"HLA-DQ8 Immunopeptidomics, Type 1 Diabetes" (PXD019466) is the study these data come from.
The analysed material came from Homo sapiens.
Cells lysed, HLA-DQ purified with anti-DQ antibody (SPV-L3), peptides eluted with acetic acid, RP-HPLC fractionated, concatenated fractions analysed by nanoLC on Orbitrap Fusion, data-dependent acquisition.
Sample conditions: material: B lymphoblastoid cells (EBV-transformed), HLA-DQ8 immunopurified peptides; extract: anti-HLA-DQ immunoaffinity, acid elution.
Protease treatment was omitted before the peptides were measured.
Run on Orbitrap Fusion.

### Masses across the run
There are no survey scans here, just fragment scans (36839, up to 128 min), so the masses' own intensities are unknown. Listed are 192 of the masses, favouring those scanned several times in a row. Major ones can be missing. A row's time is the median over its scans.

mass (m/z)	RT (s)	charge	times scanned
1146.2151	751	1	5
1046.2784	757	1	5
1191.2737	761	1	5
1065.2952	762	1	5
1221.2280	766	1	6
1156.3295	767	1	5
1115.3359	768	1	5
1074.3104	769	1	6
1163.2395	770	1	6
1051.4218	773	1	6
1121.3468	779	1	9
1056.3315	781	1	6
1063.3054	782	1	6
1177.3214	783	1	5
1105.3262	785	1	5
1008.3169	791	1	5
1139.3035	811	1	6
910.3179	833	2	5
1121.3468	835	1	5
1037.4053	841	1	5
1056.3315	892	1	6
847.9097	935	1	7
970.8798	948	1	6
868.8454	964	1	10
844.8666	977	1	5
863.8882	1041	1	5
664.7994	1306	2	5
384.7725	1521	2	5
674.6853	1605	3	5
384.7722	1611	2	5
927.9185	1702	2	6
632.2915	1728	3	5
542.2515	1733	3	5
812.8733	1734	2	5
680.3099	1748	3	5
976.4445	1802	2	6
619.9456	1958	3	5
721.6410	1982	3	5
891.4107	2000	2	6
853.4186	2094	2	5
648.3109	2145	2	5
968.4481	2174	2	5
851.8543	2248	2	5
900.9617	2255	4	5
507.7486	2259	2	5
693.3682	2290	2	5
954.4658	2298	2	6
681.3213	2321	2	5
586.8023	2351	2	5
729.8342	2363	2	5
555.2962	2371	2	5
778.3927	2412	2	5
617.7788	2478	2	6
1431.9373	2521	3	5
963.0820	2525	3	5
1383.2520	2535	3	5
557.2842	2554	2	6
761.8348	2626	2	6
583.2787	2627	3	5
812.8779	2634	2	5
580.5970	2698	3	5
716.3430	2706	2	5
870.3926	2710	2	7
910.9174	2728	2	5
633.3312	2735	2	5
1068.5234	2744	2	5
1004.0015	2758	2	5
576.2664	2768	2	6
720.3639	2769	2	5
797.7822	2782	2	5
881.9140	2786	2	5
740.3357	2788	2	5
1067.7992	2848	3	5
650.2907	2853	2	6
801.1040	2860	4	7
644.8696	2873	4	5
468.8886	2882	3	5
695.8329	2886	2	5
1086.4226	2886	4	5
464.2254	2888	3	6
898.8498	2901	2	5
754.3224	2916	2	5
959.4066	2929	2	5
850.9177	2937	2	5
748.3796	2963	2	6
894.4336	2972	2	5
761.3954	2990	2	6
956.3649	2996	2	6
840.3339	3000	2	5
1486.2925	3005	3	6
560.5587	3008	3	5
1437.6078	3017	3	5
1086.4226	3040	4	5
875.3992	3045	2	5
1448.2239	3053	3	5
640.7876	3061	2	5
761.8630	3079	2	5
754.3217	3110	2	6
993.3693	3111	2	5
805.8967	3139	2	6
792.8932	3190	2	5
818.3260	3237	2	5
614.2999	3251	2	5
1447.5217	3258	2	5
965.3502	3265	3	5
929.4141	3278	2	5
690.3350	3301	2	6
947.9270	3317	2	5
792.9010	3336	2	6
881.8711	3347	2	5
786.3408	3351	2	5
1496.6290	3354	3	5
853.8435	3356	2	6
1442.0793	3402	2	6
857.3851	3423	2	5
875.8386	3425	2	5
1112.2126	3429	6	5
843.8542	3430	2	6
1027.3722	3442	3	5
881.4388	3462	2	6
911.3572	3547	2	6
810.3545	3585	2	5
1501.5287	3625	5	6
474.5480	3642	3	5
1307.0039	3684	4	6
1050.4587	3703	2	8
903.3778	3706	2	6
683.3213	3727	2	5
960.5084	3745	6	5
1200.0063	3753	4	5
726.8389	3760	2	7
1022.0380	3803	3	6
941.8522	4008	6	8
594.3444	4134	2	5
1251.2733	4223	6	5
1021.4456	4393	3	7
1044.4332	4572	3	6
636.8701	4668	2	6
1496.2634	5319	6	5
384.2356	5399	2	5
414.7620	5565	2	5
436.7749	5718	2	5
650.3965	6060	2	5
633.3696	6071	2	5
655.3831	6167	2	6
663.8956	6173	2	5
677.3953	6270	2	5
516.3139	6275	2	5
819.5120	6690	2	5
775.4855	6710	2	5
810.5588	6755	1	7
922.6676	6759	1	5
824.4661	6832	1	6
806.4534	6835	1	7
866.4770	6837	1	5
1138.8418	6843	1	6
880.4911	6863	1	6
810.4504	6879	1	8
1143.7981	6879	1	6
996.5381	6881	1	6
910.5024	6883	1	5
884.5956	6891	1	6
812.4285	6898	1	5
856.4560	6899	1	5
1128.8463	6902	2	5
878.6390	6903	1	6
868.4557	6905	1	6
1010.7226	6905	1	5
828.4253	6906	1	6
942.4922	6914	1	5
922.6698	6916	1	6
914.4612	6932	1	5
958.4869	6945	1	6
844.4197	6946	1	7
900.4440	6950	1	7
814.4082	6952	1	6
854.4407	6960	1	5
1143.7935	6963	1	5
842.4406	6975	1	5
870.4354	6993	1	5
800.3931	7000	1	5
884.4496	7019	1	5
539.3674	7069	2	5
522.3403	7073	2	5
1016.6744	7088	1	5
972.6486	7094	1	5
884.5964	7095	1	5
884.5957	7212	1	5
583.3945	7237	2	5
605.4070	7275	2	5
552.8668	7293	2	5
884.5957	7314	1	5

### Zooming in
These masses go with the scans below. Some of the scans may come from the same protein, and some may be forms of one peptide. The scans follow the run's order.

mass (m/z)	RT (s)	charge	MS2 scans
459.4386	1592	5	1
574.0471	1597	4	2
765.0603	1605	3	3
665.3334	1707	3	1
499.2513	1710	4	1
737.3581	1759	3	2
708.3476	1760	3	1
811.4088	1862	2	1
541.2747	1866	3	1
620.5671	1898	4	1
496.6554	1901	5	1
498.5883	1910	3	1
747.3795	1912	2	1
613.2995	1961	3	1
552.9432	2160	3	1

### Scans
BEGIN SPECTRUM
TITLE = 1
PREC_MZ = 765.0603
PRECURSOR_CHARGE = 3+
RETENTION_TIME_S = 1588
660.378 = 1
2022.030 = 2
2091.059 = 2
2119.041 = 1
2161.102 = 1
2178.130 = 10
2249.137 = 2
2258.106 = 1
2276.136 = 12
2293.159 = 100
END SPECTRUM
Likeliest peptide: DRNTQIYKAQAQTDRESLR (60%)
Protein: HLA class I histocompatibility antigen, B alpha chain (HLA-B, P01889), if the peptide is right
Annotated peaks: {"2293.159": "precursor", "2178.130": "y18", "2022.030": "y17", "2091.059": "a18", "2119.041": "b18", "660.378": "y5", "2161.102": "y18-NH3"}

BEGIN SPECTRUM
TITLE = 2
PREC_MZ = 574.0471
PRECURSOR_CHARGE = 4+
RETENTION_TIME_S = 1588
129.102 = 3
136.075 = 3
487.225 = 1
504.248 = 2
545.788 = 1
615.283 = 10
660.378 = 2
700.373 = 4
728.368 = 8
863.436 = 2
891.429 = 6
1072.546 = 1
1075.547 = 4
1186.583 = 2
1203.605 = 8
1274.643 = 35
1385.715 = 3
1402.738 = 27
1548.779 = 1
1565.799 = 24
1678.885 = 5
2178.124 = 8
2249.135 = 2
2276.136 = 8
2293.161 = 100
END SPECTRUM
Likeliest peptide: DRNTQIYKAQAQTDRESLR (99%)
Protein: HLA class I histocompatibility antigen, B alpha chain (HLA-B, P01889)
Annotated peaks: {"2293.161": "precursor", "1274.643": "y11", "1402.738": "y12", "1565.799": "y13", "615.283": "b5", "728.368": "b6", "1203.605": "y10", "2178.124": "y18", "891.429": "b7", "1678.885": "y14", "1075.547": "y9", "700.373": "a6", "136.075": "imm(Y)", "1385.715": "y12-NH3", "660.378": "y5", "863.436": "a7", "1186.583": "y10-NH3", "545.788": "b9^2", "1548.779": "y13-NH3", "1072.546": "b9-H2O", "487.225": "b4"}

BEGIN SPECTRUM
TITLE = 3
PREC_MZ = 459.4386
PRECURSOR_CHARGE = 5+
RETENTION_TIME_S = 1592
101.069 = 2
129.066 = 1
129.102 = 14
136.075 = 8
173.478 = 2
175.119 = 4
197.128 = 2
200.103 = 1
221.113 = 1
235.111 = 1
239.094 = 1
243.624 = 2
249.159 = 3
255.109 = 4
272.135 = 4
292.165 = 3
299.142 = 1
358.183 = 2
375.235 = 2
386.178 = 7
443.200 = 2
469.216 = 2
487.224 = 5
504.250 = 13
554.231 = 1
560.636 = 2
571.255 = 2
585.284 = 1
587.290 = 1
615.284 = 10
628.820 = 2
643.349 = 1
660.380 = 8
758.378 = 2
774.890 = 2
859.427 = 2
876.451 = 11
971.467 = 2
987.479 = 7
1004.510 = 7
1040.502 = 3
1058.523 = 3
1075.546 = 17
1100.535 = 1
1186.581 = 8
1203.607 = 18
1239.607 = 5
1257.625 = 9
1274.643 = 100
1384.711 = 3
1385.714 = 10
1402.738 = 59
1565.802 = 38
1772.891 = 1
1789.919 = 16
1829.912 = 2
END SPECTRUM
Same neutral mass as scan 2, in a different charge state and at about the same time. The peaks in common include that scan's b4, b5, y5, y9, y10, y11, y12 and y13.
Likeliest peptide: DRNTQIYKAQAQTDRESLR (98%)
Protein: HLA class I histocompatibility antigen, B alpha chain (HLA-B, P01889)
Annotated peaks: {"1274.643": "y11", "1402.738": "y12", "1565.802": "y13", "1203.607": "y10", "1075.546": "y9", "876.451": "y7", "615.284": "b5", "1385.714": "y12-NH3", "1257.625": "y11-NH3", "136.075": "imm(Y)", "1186.581": "y10-NH3", "660.380": "y5", "386.178": "b3", "1004.510": "y8", "987.479": "y8-NH3", "487.224": "b4", "175.119": "y1", "255.109": "b2-NH3", "272.135": "b2", "1058.523": "y9-NH3", "292.165": "int YK", "469.216": "b4-H2O", "859.427": "y7-NH3", "375.235": "y3", "358.183": "a3", "628.820": "y11-H2O^2", "758.378": "y6-NH3", "774.890": "y13-NH3^2", "200.103": "int AQ", "235.111": "b4-H2O^2", "299.142": "b5-H2O^2", "643.349": "y5-NH3", "587.290": "a5"}

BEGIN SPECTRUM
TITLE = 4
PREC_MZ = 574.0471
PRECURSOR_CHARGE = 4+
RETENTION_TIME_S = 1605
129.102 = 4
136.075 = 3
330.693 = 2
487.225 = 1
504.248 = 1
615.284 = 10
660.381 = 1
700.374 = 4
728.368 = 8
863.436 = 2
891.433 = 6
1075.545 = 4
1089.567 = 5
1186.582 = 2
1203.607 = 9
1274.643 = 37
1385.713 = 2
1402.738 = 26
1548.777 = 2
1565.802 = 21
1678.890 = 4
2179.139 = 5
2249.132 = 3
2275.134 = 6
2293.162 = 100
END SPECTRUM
Same precursor as scan 2 and at about the same time. Shared peaks include that scan's b7, y5, y9, y10, y11, y12, y13 and y14.
Likeliest peptide: DRNTQIYKAQAQTDRESLR (99%)
Protein: HLA class I histocompatibility antigen, B alpha chain (HLA-B, P01889)
Annotated peaks: {"2293.162": "precursor", "1274.643": "y11", "1402.738": "y12", "1565.802": "y13", "615.284": "b5", "1203.607": "y10", "728.368": "b6", "891.433": "b7", "1089.567": "y18^2", "1678.890": "y14", "700.374": "a6", "1075.545": "y9", "136.075": "imm(Y)", "1548.777": "y13-NH3", "863.436": "a7", "1385.713": "y12-NH3", "1186.582": "y10-NH3", "330.693": "y5^2", "487.225": "b4", "660.381": "y5"}

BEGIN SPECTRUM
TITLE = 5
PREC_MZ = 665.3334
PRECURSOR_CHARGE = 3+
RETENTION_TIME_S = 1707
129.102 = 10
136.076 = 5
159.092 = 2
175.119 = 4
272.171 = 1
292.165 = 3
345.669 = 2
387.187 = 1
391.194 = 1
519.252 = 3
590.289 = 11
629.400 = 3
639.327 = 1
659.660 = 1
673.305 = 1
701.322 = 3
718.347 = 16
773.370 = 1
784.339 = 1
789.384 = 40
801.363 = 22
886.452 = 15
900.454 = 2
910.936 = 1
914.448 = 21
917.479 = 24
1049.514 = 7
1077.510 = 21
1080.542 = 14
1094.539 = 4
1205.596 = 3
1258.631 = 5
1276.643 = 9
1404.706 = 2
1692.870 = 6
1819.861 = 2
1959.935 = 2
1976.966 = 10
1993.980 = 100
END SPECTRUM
Likeliest peptide: WDRNTQIYKAQAQTDR (99%)
Protein: HLA class I histocompatibility antigen, B alpha chain (HLA-B, P01889)
Annotated peaks: {"1993.980": "precursor", "789.384": "y7", "917.479": "y8", "801.363": "b6", "914.448": "b7", "1077.510": "b8", "718.347": "y6", "886.452": "a7", "1080.542": "y9", "590.289": "y5", "1276.643": "b10", "1049.514": "a8", "1692.870": "y14", "136.076": "imm(Y)", "1258.631": "b10-H2O", "175.119": "y1", "1205.596": "b9", "701.322": "y6-NH3", "292.165": "int YK", "519.252": "y4", "900.454": "y8-NH3", "159.092": "imm(W)", "1819.861": "b15", "1404.706": "b11", "391.194": "y3", "673.305": "b5", "773.370": "a6", "784.339": "b6-NH3", "659.660": "precursor-NH3^3"}

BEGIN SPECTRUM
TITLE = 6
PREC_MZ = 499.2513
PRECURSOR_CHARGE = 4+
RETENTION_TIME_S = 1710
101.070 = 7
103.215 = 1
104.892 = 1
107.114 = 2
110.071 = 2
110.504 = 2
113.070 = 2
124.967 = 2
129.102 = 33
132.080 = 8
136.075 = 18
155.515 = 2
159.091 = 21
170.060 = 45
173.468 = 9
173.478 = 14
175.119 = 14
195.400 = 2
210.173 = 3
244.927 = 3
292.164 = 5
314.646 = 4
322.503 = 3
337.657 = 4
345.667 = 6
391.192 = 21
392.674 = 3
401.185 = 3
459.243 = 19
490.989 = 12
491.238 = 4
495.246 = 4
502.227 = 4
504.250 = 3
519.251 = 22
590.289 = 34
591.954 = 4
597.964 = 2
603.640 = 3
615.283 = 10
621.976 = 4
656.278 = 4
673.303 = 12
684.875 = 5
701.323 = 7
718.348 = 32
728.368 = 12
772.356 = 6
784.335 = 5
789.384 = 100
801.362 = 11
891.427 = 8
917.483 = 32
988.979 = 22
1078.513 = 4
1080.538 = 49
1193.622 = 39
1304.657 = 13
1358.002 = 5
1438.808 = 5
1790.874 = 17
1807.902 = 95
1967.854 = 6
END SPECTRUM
Same neutral mass as scan 5, at another charge and at about the same time. Shared peaks include scan 5's y1, y3, y4, y5, y6, y7, y8 and y9.
Likeliest peptide: WDRNTQIYKAQAQTDR (99%)
Protein: HLA class I histocompatibility antigen, B alpha chain (HLA-B, P01889)
Annotated peaks: {"789.384": "y7", "1807.902": "y15", "1080.538": "y9", "1193.622": "y10", "590.289": "y5", "917.483": "y8", "718.348": "y6", "519.251": "y4", "391.192": "y3", "159.091": "imm(W)", "459.243": "y8^2", "136.075": "imm(Y)", "1790.874": "y15-NH3", "175.119": "y1", "1304.657": "y11-NH3", "673.303": "b5", "801.362": "b6", "701.323": "y6-NH3", "101.070": "imm(Q)", "772.356": "y7-NH3", "292.164": "int YK", "784.335": "b6-NH3", "502.227": "y4-NH3", "656.278": "b5-NH3", "401.185": "b6^2", "392.674": "b6-NH3^2"}

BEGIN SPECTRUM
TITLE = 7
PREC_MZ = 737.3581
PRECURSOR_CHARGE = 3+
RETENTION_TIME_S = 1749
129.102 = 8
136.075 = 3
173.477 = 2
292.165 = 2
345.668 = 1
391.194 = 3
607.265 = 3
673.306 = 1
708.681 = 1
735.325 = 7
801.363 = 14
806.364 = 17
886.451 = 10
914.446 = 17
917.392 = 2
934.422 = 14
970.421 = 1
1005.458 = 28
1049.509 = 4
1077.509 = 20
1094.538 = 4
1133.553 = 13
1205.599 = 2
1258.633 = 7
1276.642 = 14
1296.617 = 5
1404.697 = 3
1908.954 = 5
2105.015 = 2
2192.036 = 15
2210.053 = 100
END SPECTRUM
Against scan 5, the neutral mass is about 216.07 Da heavier. Shared peaks include that scan's b5, b6, b7, b8, b9, b10 and b11. Moved by the same mass: scan 5's y1 to 391.194 (y3 here), y3 to 607.265 (y5 here), y4 to 735.325 (y6 here), y5 to 806.364 (y7 here), y6 to 934.422 (y8 here).
Likeliest peptide: WDRNTQIYKAQAQTDRES (99%)
Protein: HLA class I histocompatibility antigen, B alpha chain (HLA-B, P01889)
Annotated peaks: {"2210.053": "precursor", "1005.458": "y9", "1077.509": "b8", "914.446": "b7", "806.364": "y7", "1276.642": "b10", "801.363": "b6", "934.422": "y8", "1133.553": "y10", "886.451": "a7", "735.325": "y6", "1258.633": "b10-H2O", "1296.617": "y11", "1908.954": "y16", "1049.509": "a8", "391.194": "y3", "607.265": "y5", "1404.697": "b11", "136.075": "imm(Y)", "292.165": "int YK", "917.392": "y8-NH3", "1205.599": "b9", "2105.015": "b17", "673.306": "b5"}

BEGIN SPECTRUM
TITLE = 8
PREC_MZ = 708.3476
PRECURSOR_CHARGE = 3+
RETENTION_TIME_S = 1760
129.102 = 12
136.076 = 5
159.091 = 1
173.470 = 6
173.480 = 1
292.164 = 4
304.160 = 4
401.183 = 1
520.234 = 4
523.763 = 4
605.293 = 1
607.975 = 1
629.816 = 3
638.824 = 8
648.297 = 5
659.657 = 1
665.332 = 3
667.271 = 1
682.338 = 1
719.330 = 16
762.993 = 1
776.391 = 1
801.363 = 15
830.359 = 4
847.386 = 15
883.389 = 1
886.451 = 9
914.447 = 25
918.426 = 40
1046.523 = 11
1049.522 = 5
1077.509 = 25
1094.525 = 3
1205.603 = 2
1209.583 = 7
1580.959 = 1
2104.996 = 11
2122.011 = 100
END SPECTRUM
Relative to scan 7, this peptide measures about 87.03 Da lighter. Recurring here: scan 7's b6, b7, b8 and b9. Moved by the same mass: scan 7's y3 to 304.160 (y2 here), y5 to 520.234 (y4 here), y6 to 648.297 (y5 here), y7 to 719.330 (y6 here), y8 to 847.386 (y7 here).
Likeliest peptide: WDRNTQIYKAQAQTDRE (99%)
Protein: HLA class I histocompatibility antigen, B alpha chain (HLA-B, P01889)
Annotated peaks: {"918.426": "y8", "914.447": "b7", "1077.509": "b8", "719.330": "y6", "847.386": "y7", "801.363": "b6", "1046.523": "y9", "886.451": "a7", "638.824": "b10^2", "1209.583": "y10", "648.297": "y5", "136.076": "imm(Y)", "292.164": "int YK", "830.359": "y7-NH3", "304.160": "y2", "523.763": "y9^2", "520.234": "y4", "629.816": "b10-H2O^2", "1205.603": "b9", "401.183": "b6^2", "159.091": "imm(W)", "605.293": "y10^2", "607.975": "y15^3", "776.391": "y13^2"}

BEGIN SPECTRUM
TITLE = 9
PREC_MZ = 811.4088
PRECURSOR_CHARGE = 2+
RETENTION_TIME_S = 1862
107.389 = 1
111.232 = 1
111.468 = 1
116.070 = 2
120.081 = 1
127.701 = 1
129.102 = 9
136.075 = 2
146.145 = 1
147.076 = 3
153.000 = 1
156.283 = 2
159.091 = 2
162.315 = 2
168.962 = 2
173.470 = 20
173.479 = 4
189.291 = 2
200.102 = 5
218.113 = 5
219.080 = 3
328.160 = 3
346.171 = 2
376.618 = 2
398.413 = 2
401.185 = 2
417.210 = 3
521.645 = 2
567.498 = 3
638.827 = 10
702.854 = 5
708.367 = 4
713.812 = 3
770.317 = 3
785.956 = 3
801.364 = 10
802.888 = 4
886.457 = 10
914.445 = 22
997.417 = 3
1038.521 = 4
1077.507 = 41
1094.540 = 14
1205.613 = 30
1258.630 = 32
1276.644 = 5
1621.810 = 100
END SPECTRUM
Relative to scan 6, this peptide measures about 372.17 Da lighter. The peaks in common include that scan's b6 and b6^2. Moved by the same mass: scan 6's y4 to 147.076 (y1 here), y5 to 218.113 (y2 here), y6 to 346.171 (y3 here), y7 to 417.210 (y4 here), y9 to 708.367 (y6 here).
Likeliest peptide: WDRNTQIYKAQAQ (99%)
Protein: HLA class I histocompatibility antigen, B alpha chain (HLA-B, P01889)
Annotated peaks: {"1621.810": "precursor", "1077.507": "b8", "1258.630": "b10-H2O", "1205.613": "b9", "914.445": "b7", "886.457": "a7", "638.827": "b10^2", "801.364": "b6", "200.102": "y2-H2O", "1276.644": "b10", "218.113": "y2", "702.854": "b11^2", "708.367": "y6", "802.888": "precursor-NH3^2", "147.076": "y1", "328.160": "y3-H2O", "417.210": "y4", "401.185": "b6^2", "346.171": "y3", "159.091": "imm(W)", "136.075": "imm(Y)"}

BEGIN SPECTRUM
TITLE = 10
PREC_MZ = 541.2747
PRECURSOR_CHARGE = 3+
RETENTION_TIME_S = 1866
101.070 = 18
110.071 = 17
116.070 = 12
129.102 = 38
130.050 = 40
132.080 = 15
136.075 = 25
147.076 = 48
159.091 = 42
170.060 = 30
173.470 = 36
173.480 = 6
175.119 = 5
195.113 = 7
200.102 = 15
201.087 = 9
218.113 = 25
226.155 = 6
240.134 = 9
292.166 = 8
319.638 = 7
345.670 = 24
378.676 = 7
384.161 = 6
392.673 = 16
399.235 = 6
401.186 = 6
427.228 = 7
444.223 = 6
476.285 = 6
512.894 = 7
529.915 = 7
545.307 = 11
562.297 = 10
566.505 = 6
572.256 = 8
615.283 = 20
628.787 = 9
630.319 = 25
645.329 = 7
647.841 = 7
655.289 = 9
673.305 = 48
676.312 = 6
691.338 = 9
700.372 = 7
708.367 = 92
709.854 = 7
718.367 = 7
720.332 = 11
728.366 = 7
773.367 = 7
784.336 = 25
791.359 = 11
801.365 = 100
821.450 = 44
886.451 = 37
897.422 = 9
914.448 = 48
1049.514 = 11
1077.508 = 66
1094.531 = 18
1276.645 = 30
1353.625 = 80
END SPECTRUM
The same neutral mass as scan 9, in a different charge state and at about the same time. The peaks in common include scan 9's b6, b6^2, b7, b8, b10, y1, y2 and y6.
Likeliest peptide: WDRNTQIYKAQAQ (99%)
Protein: HLA class I histocompatibility antigen, B alpha chain (HLA-B, P01889)
Annotated peaks: {"801.365": "b6", "708.367": "y6", "1077.508": "b8", "914.448": "b7", "673.305": "b5", "147.076": "y1", "821.450": "y7", "159.091": "imm(W)", "130.050": "y1-NH3", "886.451": "a7", "1276.645": "b10", "784.336": "b6-NH3", "218.113": "y2", "630.319": "b10-NH3^2", "136.075": "imm(Y)", "101.070": "imm(Q)", "392.673": "b6-NH3^2", "200.102": "y2-H2O", "545.307": "y5", "1049.514": "a8", "691.338": "y6-NH3", "201.087": "y2-NH3", "897.422": "b7-NH3", "655.289": "b5-H2O", "292.166": "int YK", "572.256": "b4", "718.367": "y12^2", "773.367": "a6", "709.854": "y12-NH3^2", "399.235": "int KAQA", "476.285": "int IYKA", "401.186": "b6^2"}

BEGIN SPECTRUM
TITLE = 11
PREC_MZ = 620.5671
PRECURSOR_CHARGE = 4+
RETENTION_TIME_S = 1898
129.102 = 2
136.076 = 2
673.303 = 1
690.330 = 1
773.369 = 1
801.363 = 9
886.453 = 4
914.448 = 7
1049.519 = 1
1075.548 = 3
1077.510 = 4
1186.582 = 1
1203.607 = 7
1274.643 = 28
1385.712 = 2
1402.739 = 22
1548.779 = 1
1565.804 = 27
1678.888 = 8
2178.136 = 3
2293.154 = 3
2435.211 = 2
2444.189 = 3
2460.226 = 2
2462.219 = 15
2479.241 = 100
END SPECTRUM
Against scan 2, the neutral mass is about 186.08 Da heavier. Recurring here: scan 2's y9, y10, y11, y12, y13, y14 and y18. Shifted by that mass: that scan's b4 to 673.303 (b5 here), b5 to 801.363 (b6 here), b6 to 914.448 (b7 here), b7 to 1077.510 (b8 here).
Likeliest peptide: WDRNTQIYKAQAQTDRESLR (90%)
Protein: HLA class I histocompatibility antigen, B alpha chain (HLA-B, P01889)
Annotated peaks: {"2479.241": "precursor", "1274.643": "y11", "1565.804": "y13", "1402.739": "y12", "801.363": "b6", "1678.888": "y14", "1203.607": "y10", "914.448": "b7", "1077.510": "b8", "886.453": "a7", "2178.136": "y18", "2293.154": "y19", "1075.548": "y9", "136.076": "imm(Y)", "1385.712": "y12-NH3", "1548.779": "y13-NH3", "673.303": "b5", "773.369": "a6", "1049.519": "a8", "1186.582": "y10-NH3"}

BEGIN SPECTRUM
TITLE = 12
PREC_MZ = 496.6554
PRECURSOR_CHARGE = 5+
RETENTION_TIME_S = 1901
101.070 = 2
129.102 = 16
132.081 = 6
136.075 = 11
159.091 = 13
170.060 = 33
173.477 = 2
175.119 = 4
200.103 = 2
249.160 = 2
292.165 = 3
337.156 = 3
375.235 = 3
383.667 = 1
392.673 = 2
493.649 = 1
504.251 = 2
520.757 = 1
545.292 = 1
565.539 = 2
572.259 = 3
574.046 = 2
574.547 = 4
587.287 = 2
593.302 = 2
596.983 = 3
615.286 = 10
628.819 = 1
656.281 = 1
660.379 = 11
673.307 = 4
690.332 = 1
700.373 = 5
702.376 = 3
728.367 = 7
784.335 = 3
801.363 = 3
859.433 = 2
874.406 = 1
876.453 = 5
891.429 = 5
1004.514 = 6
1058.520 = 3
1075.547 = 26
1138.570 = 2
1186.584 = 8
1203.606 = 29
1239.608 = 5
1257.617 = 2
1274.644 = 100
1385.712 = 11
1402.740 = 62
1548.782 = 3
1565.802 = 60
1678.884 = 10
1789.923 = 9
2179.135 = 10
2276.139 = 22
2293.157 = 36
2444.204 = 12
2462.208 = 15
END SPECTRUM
The same neutral mass as scan 11, at another charge and at about the same time. Recurring here: that scan's b6, y9, y10, y11, y12, y13, y14 and y19.
Likeliest peptide: WDRNTQIYKAQAQTDRESLR (99%)
Protein: HLA class I histocompatibility antigen, B alpha chain (HLA-B, P01889)
Annotated peaks: {"1274.644": "y11", "1402.740": "y12", "1565.802": "y13", "2293.157": "y19", "1203.606": "y10", "1075.547": "y9", "2276.139": "y19-NH3", "159.091": "imm(W)", "660.379": "y5", "136.075": "imm(Y)", "1385.712": "y12-NH3", "1678.884": "y14", "1789.923": "y15-NH3", "1186.584": "y10-NH3", "1004.514": "y8", "876.453": "y7", "175.119": "y1", "673.307": "b5", "292.165": "int YK", "1548.782": "y13-NH3", "1058.520": "y9-NH3", "801.363": "b6", "784.335": "b6-NH3", "337.156": "b5^2", "572.259": "b4", "375.235": "y3", "101.070": "imm(Q)", "593.302": "y10-H2O^2", "200.103": "int AQ", "392.673": "b6-NH3^2", "1257.617": "y11-NH3", "1138.570": "y19-NH3^2", "859.433": "y7-NH3", "656.281": "b5-NH3", "628.819": "y11-H2O^2"}

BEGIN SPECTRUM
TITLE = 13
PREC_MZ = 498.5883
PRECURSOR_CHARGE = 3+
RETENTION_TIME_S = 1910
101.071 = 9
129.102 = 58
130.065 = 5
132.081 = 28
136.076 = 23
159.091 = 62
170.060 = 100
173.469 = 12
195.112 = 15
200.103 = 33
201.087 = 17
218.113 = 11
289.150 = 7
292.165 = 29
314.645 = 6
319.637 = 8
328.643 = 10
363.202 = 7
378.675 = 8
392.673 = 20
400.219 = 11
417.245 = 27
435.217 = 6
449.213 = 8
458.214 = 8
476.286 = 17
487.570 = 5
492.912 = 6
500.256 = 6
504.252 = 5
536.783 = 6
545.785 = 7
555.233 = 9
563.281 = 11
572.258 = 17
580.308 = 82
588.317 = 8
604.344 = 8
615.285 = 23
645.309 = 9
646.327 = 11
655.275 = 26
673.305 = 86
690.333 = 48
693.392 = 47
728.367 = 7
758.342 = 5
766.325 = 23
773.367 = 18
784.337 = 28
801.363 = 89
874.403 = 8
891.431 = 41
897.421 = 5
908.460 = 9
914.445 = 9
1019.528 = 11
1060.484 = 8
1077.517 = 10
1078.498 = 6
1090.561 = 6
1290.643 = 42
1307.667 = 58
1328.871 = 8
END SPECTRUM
Against scan 10, the neutral mass is about 128.06 Da lighter. The peaks in common include scan 10's b4, b5, b6, b7 and b8. Moved by the same mass: scan 10's y5 to 417.245 (y4 here), y6 to 580.308 (y5 here), y7 to 693.392 (y6 here).
Likeliest peptide: WDRNTQIYKAQA (99%)
Protein: HLA class I histocompatibility antigen, B alpha chain (HLA-B, P01889)
Annotated peaks: {"801.363": "b6", "673.305": "b5", "580.308": "y5", "159.091": "imm(W)", "1307.667": "y11", "693.392": "y6", "1290.643": "y11-NH3", "200.103": "y2-H2O", "292.165": "int YK", "784.337": "b6-NH3", "417.245": "y4", "136.076": "imm(Y)", "392.673": "b6-NH3^2", "773.367": "a6", "201.087": "y2-NH3", "572.258": "b4", "476.286": "int IYKA", "563.281": "y5-NH3", "218.113": "y2", "400.219": "y4-NH3", "328.643": "b5-NH3^2", "1077.517": "b8", "101.071": "imm(Q)", "645.309": "a5", "914.445": "b7", "555.233": "b4-NH3", "449.213": "b7-NH3^2", "458.214": "b3", "1060.484": "b8-NH3", "588.317": "y10-NH3^2", "363.202": "int YKA", "289.150": "y3", "492.912": "precursor-NH3^3", "500.256": "int RNTQ", "897.421": "b7-NH3"}

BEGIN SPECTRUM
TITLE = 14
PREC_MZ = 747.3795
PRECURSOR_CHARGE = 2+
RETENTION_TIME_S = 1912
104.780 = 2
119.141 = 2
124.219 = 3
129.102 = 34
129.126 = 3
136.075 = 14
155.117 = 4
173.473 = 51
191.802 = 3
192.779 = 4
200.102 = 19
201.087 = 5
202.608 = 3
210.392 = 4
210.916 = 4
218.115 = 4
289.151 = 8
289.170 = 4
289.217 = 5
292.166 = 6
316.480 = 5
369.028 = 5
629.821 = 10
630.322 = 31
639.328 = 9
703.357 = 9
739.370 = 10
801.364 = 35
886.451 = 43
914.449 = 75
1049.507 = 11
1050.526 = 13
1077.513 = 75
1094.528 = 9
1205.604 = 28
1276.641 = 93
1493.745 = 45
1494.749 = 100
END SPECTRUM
The same neutral mass as scan 13, in a different charge state and at about the same time. The peaks in common include scan 13's b6, b7, b8, y2 and y3.
Likeliest peptide: WDRNTQIYKAQA (90%)
Protein: HLA class I histocompatibility antigen, B alpha chain (HLA-B, P01889)
Annotated peaks: {"1276.641": "b10", "914.449": "b7", "1077.513": "b8", "1493.745": "precursor", "886.451": "a7", "801.364": "b6", "1205.604": "b9", "200.102": "y2-H2O", "136.075": "imm(Y)", "629.821": "b10-H2O^2", "289.151": "y3", "292.166": "int YK", "201.087": "y2-NH3", "218.115": "y2"}

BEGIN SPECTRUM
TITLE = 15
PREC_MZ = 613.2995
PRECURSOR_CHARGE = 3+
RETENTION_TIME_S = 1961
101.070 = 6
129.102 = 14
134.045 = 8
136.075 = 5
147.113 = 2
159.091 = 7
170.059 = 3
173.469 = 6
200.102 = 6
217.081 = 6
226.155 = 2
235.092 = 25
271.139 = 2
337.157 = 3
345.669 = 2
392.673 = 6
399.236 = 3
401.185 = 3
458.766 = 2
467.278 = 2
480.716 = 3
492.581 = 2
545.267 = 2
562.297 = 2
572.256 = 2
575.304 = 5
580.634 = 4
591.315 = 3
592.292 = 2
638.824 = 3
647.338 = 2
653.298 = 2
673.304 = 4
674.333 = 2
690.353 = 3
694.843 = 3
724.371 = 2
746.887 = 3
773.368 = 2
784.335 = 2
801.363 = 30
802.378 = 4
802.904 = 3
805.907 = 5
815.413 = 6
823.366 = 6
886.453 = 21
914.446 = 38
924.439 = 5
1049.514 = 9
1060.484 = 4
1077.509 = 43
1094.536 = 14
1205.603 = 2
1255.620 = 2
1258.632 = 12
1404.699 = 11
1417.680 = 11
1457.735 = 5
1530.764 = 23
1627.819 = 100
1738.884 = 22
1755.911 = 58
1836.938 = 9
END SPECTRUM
Relative to scan 6, this peptide measures about 156.10 Da lighter. The peaks in common include that scan's b5, b6 and b6^2. Moved by the same mass: scan 6's y3 to 235.092 (y2 here), y9 to 924.439 (y8 here).
Likeliest peptide: WDRNTQIYKAQAQTD (99%)
Protein: HLA class I histocompatibility antigen, B alpha chain (HLA-B, P01889)
Annotated peaks: {"1077.509": "b8", "914.446": "b7", "801.363": "b6", "235.092": "y2", "886.453": "a7", "1258.632": "b10-H2O", "1404.699": "b11", "1049.514": "a8", "134.045": "y1", "159.091": "imm(W)", "217.081": "y2-H2O", "392.673": "b6-NH3^2", "101.070": "imm(Q)", "924.439": "y8", "136.075": "imm(Y)", "1457.735": "b12-H2O", "673.304": "b5", "1060.484": "b8-NH3", "638.824": "b10^2", "337.157": "b5^2", "401.185": "b6^2", "399.236": "int KAQA", "773.368": "a6", "784.335": "b6-NH3", "572.256": "b4", "1205.603": "b9", "271.139": "int AQA"}

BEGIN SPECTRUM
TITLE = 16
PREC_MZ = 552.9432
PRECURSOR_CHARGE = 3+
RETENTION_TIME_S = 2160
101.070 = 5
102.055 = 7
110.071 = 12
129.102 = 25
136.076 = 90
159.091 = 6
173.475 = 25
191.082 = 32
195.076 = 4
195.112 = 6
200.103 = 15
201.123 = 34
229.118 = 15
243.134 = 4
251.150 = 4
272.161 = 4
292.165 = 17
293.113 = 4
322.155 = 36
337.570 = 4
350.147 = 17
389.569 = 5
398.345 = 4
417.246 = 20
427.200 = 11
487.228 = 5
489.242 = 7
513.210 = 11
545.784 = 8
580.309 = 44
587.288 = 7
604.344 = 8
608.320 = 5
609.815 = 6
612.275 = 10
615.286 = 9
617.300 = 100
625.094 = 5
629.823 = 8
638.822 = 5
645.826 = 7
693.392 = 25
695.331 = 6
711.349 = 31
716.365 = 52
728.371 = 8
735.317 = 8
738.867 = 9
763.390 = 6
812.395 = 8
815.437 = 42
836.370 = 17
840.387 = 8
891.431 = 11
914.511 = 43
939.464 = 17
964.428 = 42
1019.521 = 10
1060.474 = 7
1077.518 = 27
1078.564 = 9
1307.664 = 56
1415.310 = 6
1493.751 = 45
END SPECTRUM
Against scan 13, the neutral mass is about 163.06 Da heavier. Shared peaks include scan 13's y4, y5, y6 and y11. Shifted by that mass: that scan's b4 to 735.317 (b5 here), b5 to 836.370 (b6 here), b6 to 964.428 (b7 here), b7 to 1077.518 (b8 here).
Likeliest peptide: YWDRNTQIYKAQA (99%)
Protein: HLA class I histocompatibility antigen, B alpha chain (HLA-B, P01889)
Annotated peaks: {"136.076": "imm(Y)", "1307.664": "y11", "1493.751": "y12", "580.309": "y5", "964.428": "b7", "322.155": "a2", "711.349": "b11-H2O^2", "1077.518": "b8", "693.392": "y6", "417.246": "y4", "350.147": "b2", "836.370": "b6", "292.165": "int YK", "200.103": "y2-H2O", "1019.521": "y9-NH3", "612.275": "b9-NH3^2", "738.867": "y12-NH3^2", "735.317": "b5", "645.826": "y11-NH3^2", "159.091": "imm(W)", "487.228": "int DRNT", "101.070": "imm(Q)"}
Probably co-isolated: VEPDHYVVVGAQRDA (3+, m/z 552.28): b2 229.118, y4 489.242, y6 617.300, y7 716.365, y8 815.437, b7 840.387, y9 914.511

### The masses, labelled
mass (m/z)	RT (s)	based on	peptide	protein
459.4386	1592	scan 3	DRNTQIYKAQAQTDRESLR	HLA-B
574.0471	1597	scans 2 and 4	DRNTQIYKAQAQTDRESLR	HLA-B
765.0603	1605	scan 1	DRNTQIYKAQAQTDRESLR (uncertain)	HLA-B, if the peptide is right
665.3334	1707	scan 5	WDRNTQIYKAQAQTDR	HLA-B
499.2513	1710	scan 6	WDRNTQIYKAQAQTDR	HLA-B
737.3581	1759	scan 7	WDRNTQIYKAQAQTDRES	HLA-B
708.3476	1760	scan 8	WDRNTQIYKAQAQTDRE	HLA-B
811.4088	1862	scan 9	WDRNTQIYKAQAQ	HLA-B
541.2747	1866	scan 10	WDRNTQIYKAQAQ	HLA-B
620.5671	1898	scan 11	WDRNTQIYKAQAQTDRESLR	HLA-B
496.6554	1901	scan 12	WDRNTQIYKAQAQTDRESLR	HLA-B
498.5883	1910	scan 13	WDRNTQIYKAQA	HLA-B
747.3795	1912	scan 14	WDRNTQIYKAQA	HLA-B
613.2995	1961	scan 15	WDRNTQIYKAQAQTD	HLA-B
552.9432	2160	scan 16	YWDRNTQIYKAQA	HLA-B

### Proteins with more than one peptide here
- Scans 2, 3, 4, 5, 6, 7, 8, 9, 10, 11, 12, 13, 14, 15 and 16: 9 peptides of HLA class I histocompatibility antigen, B alpha chain (HLA-B, P01889). These scans cover residues 83-103 of its 362 residues. Scan 1 may belong here too.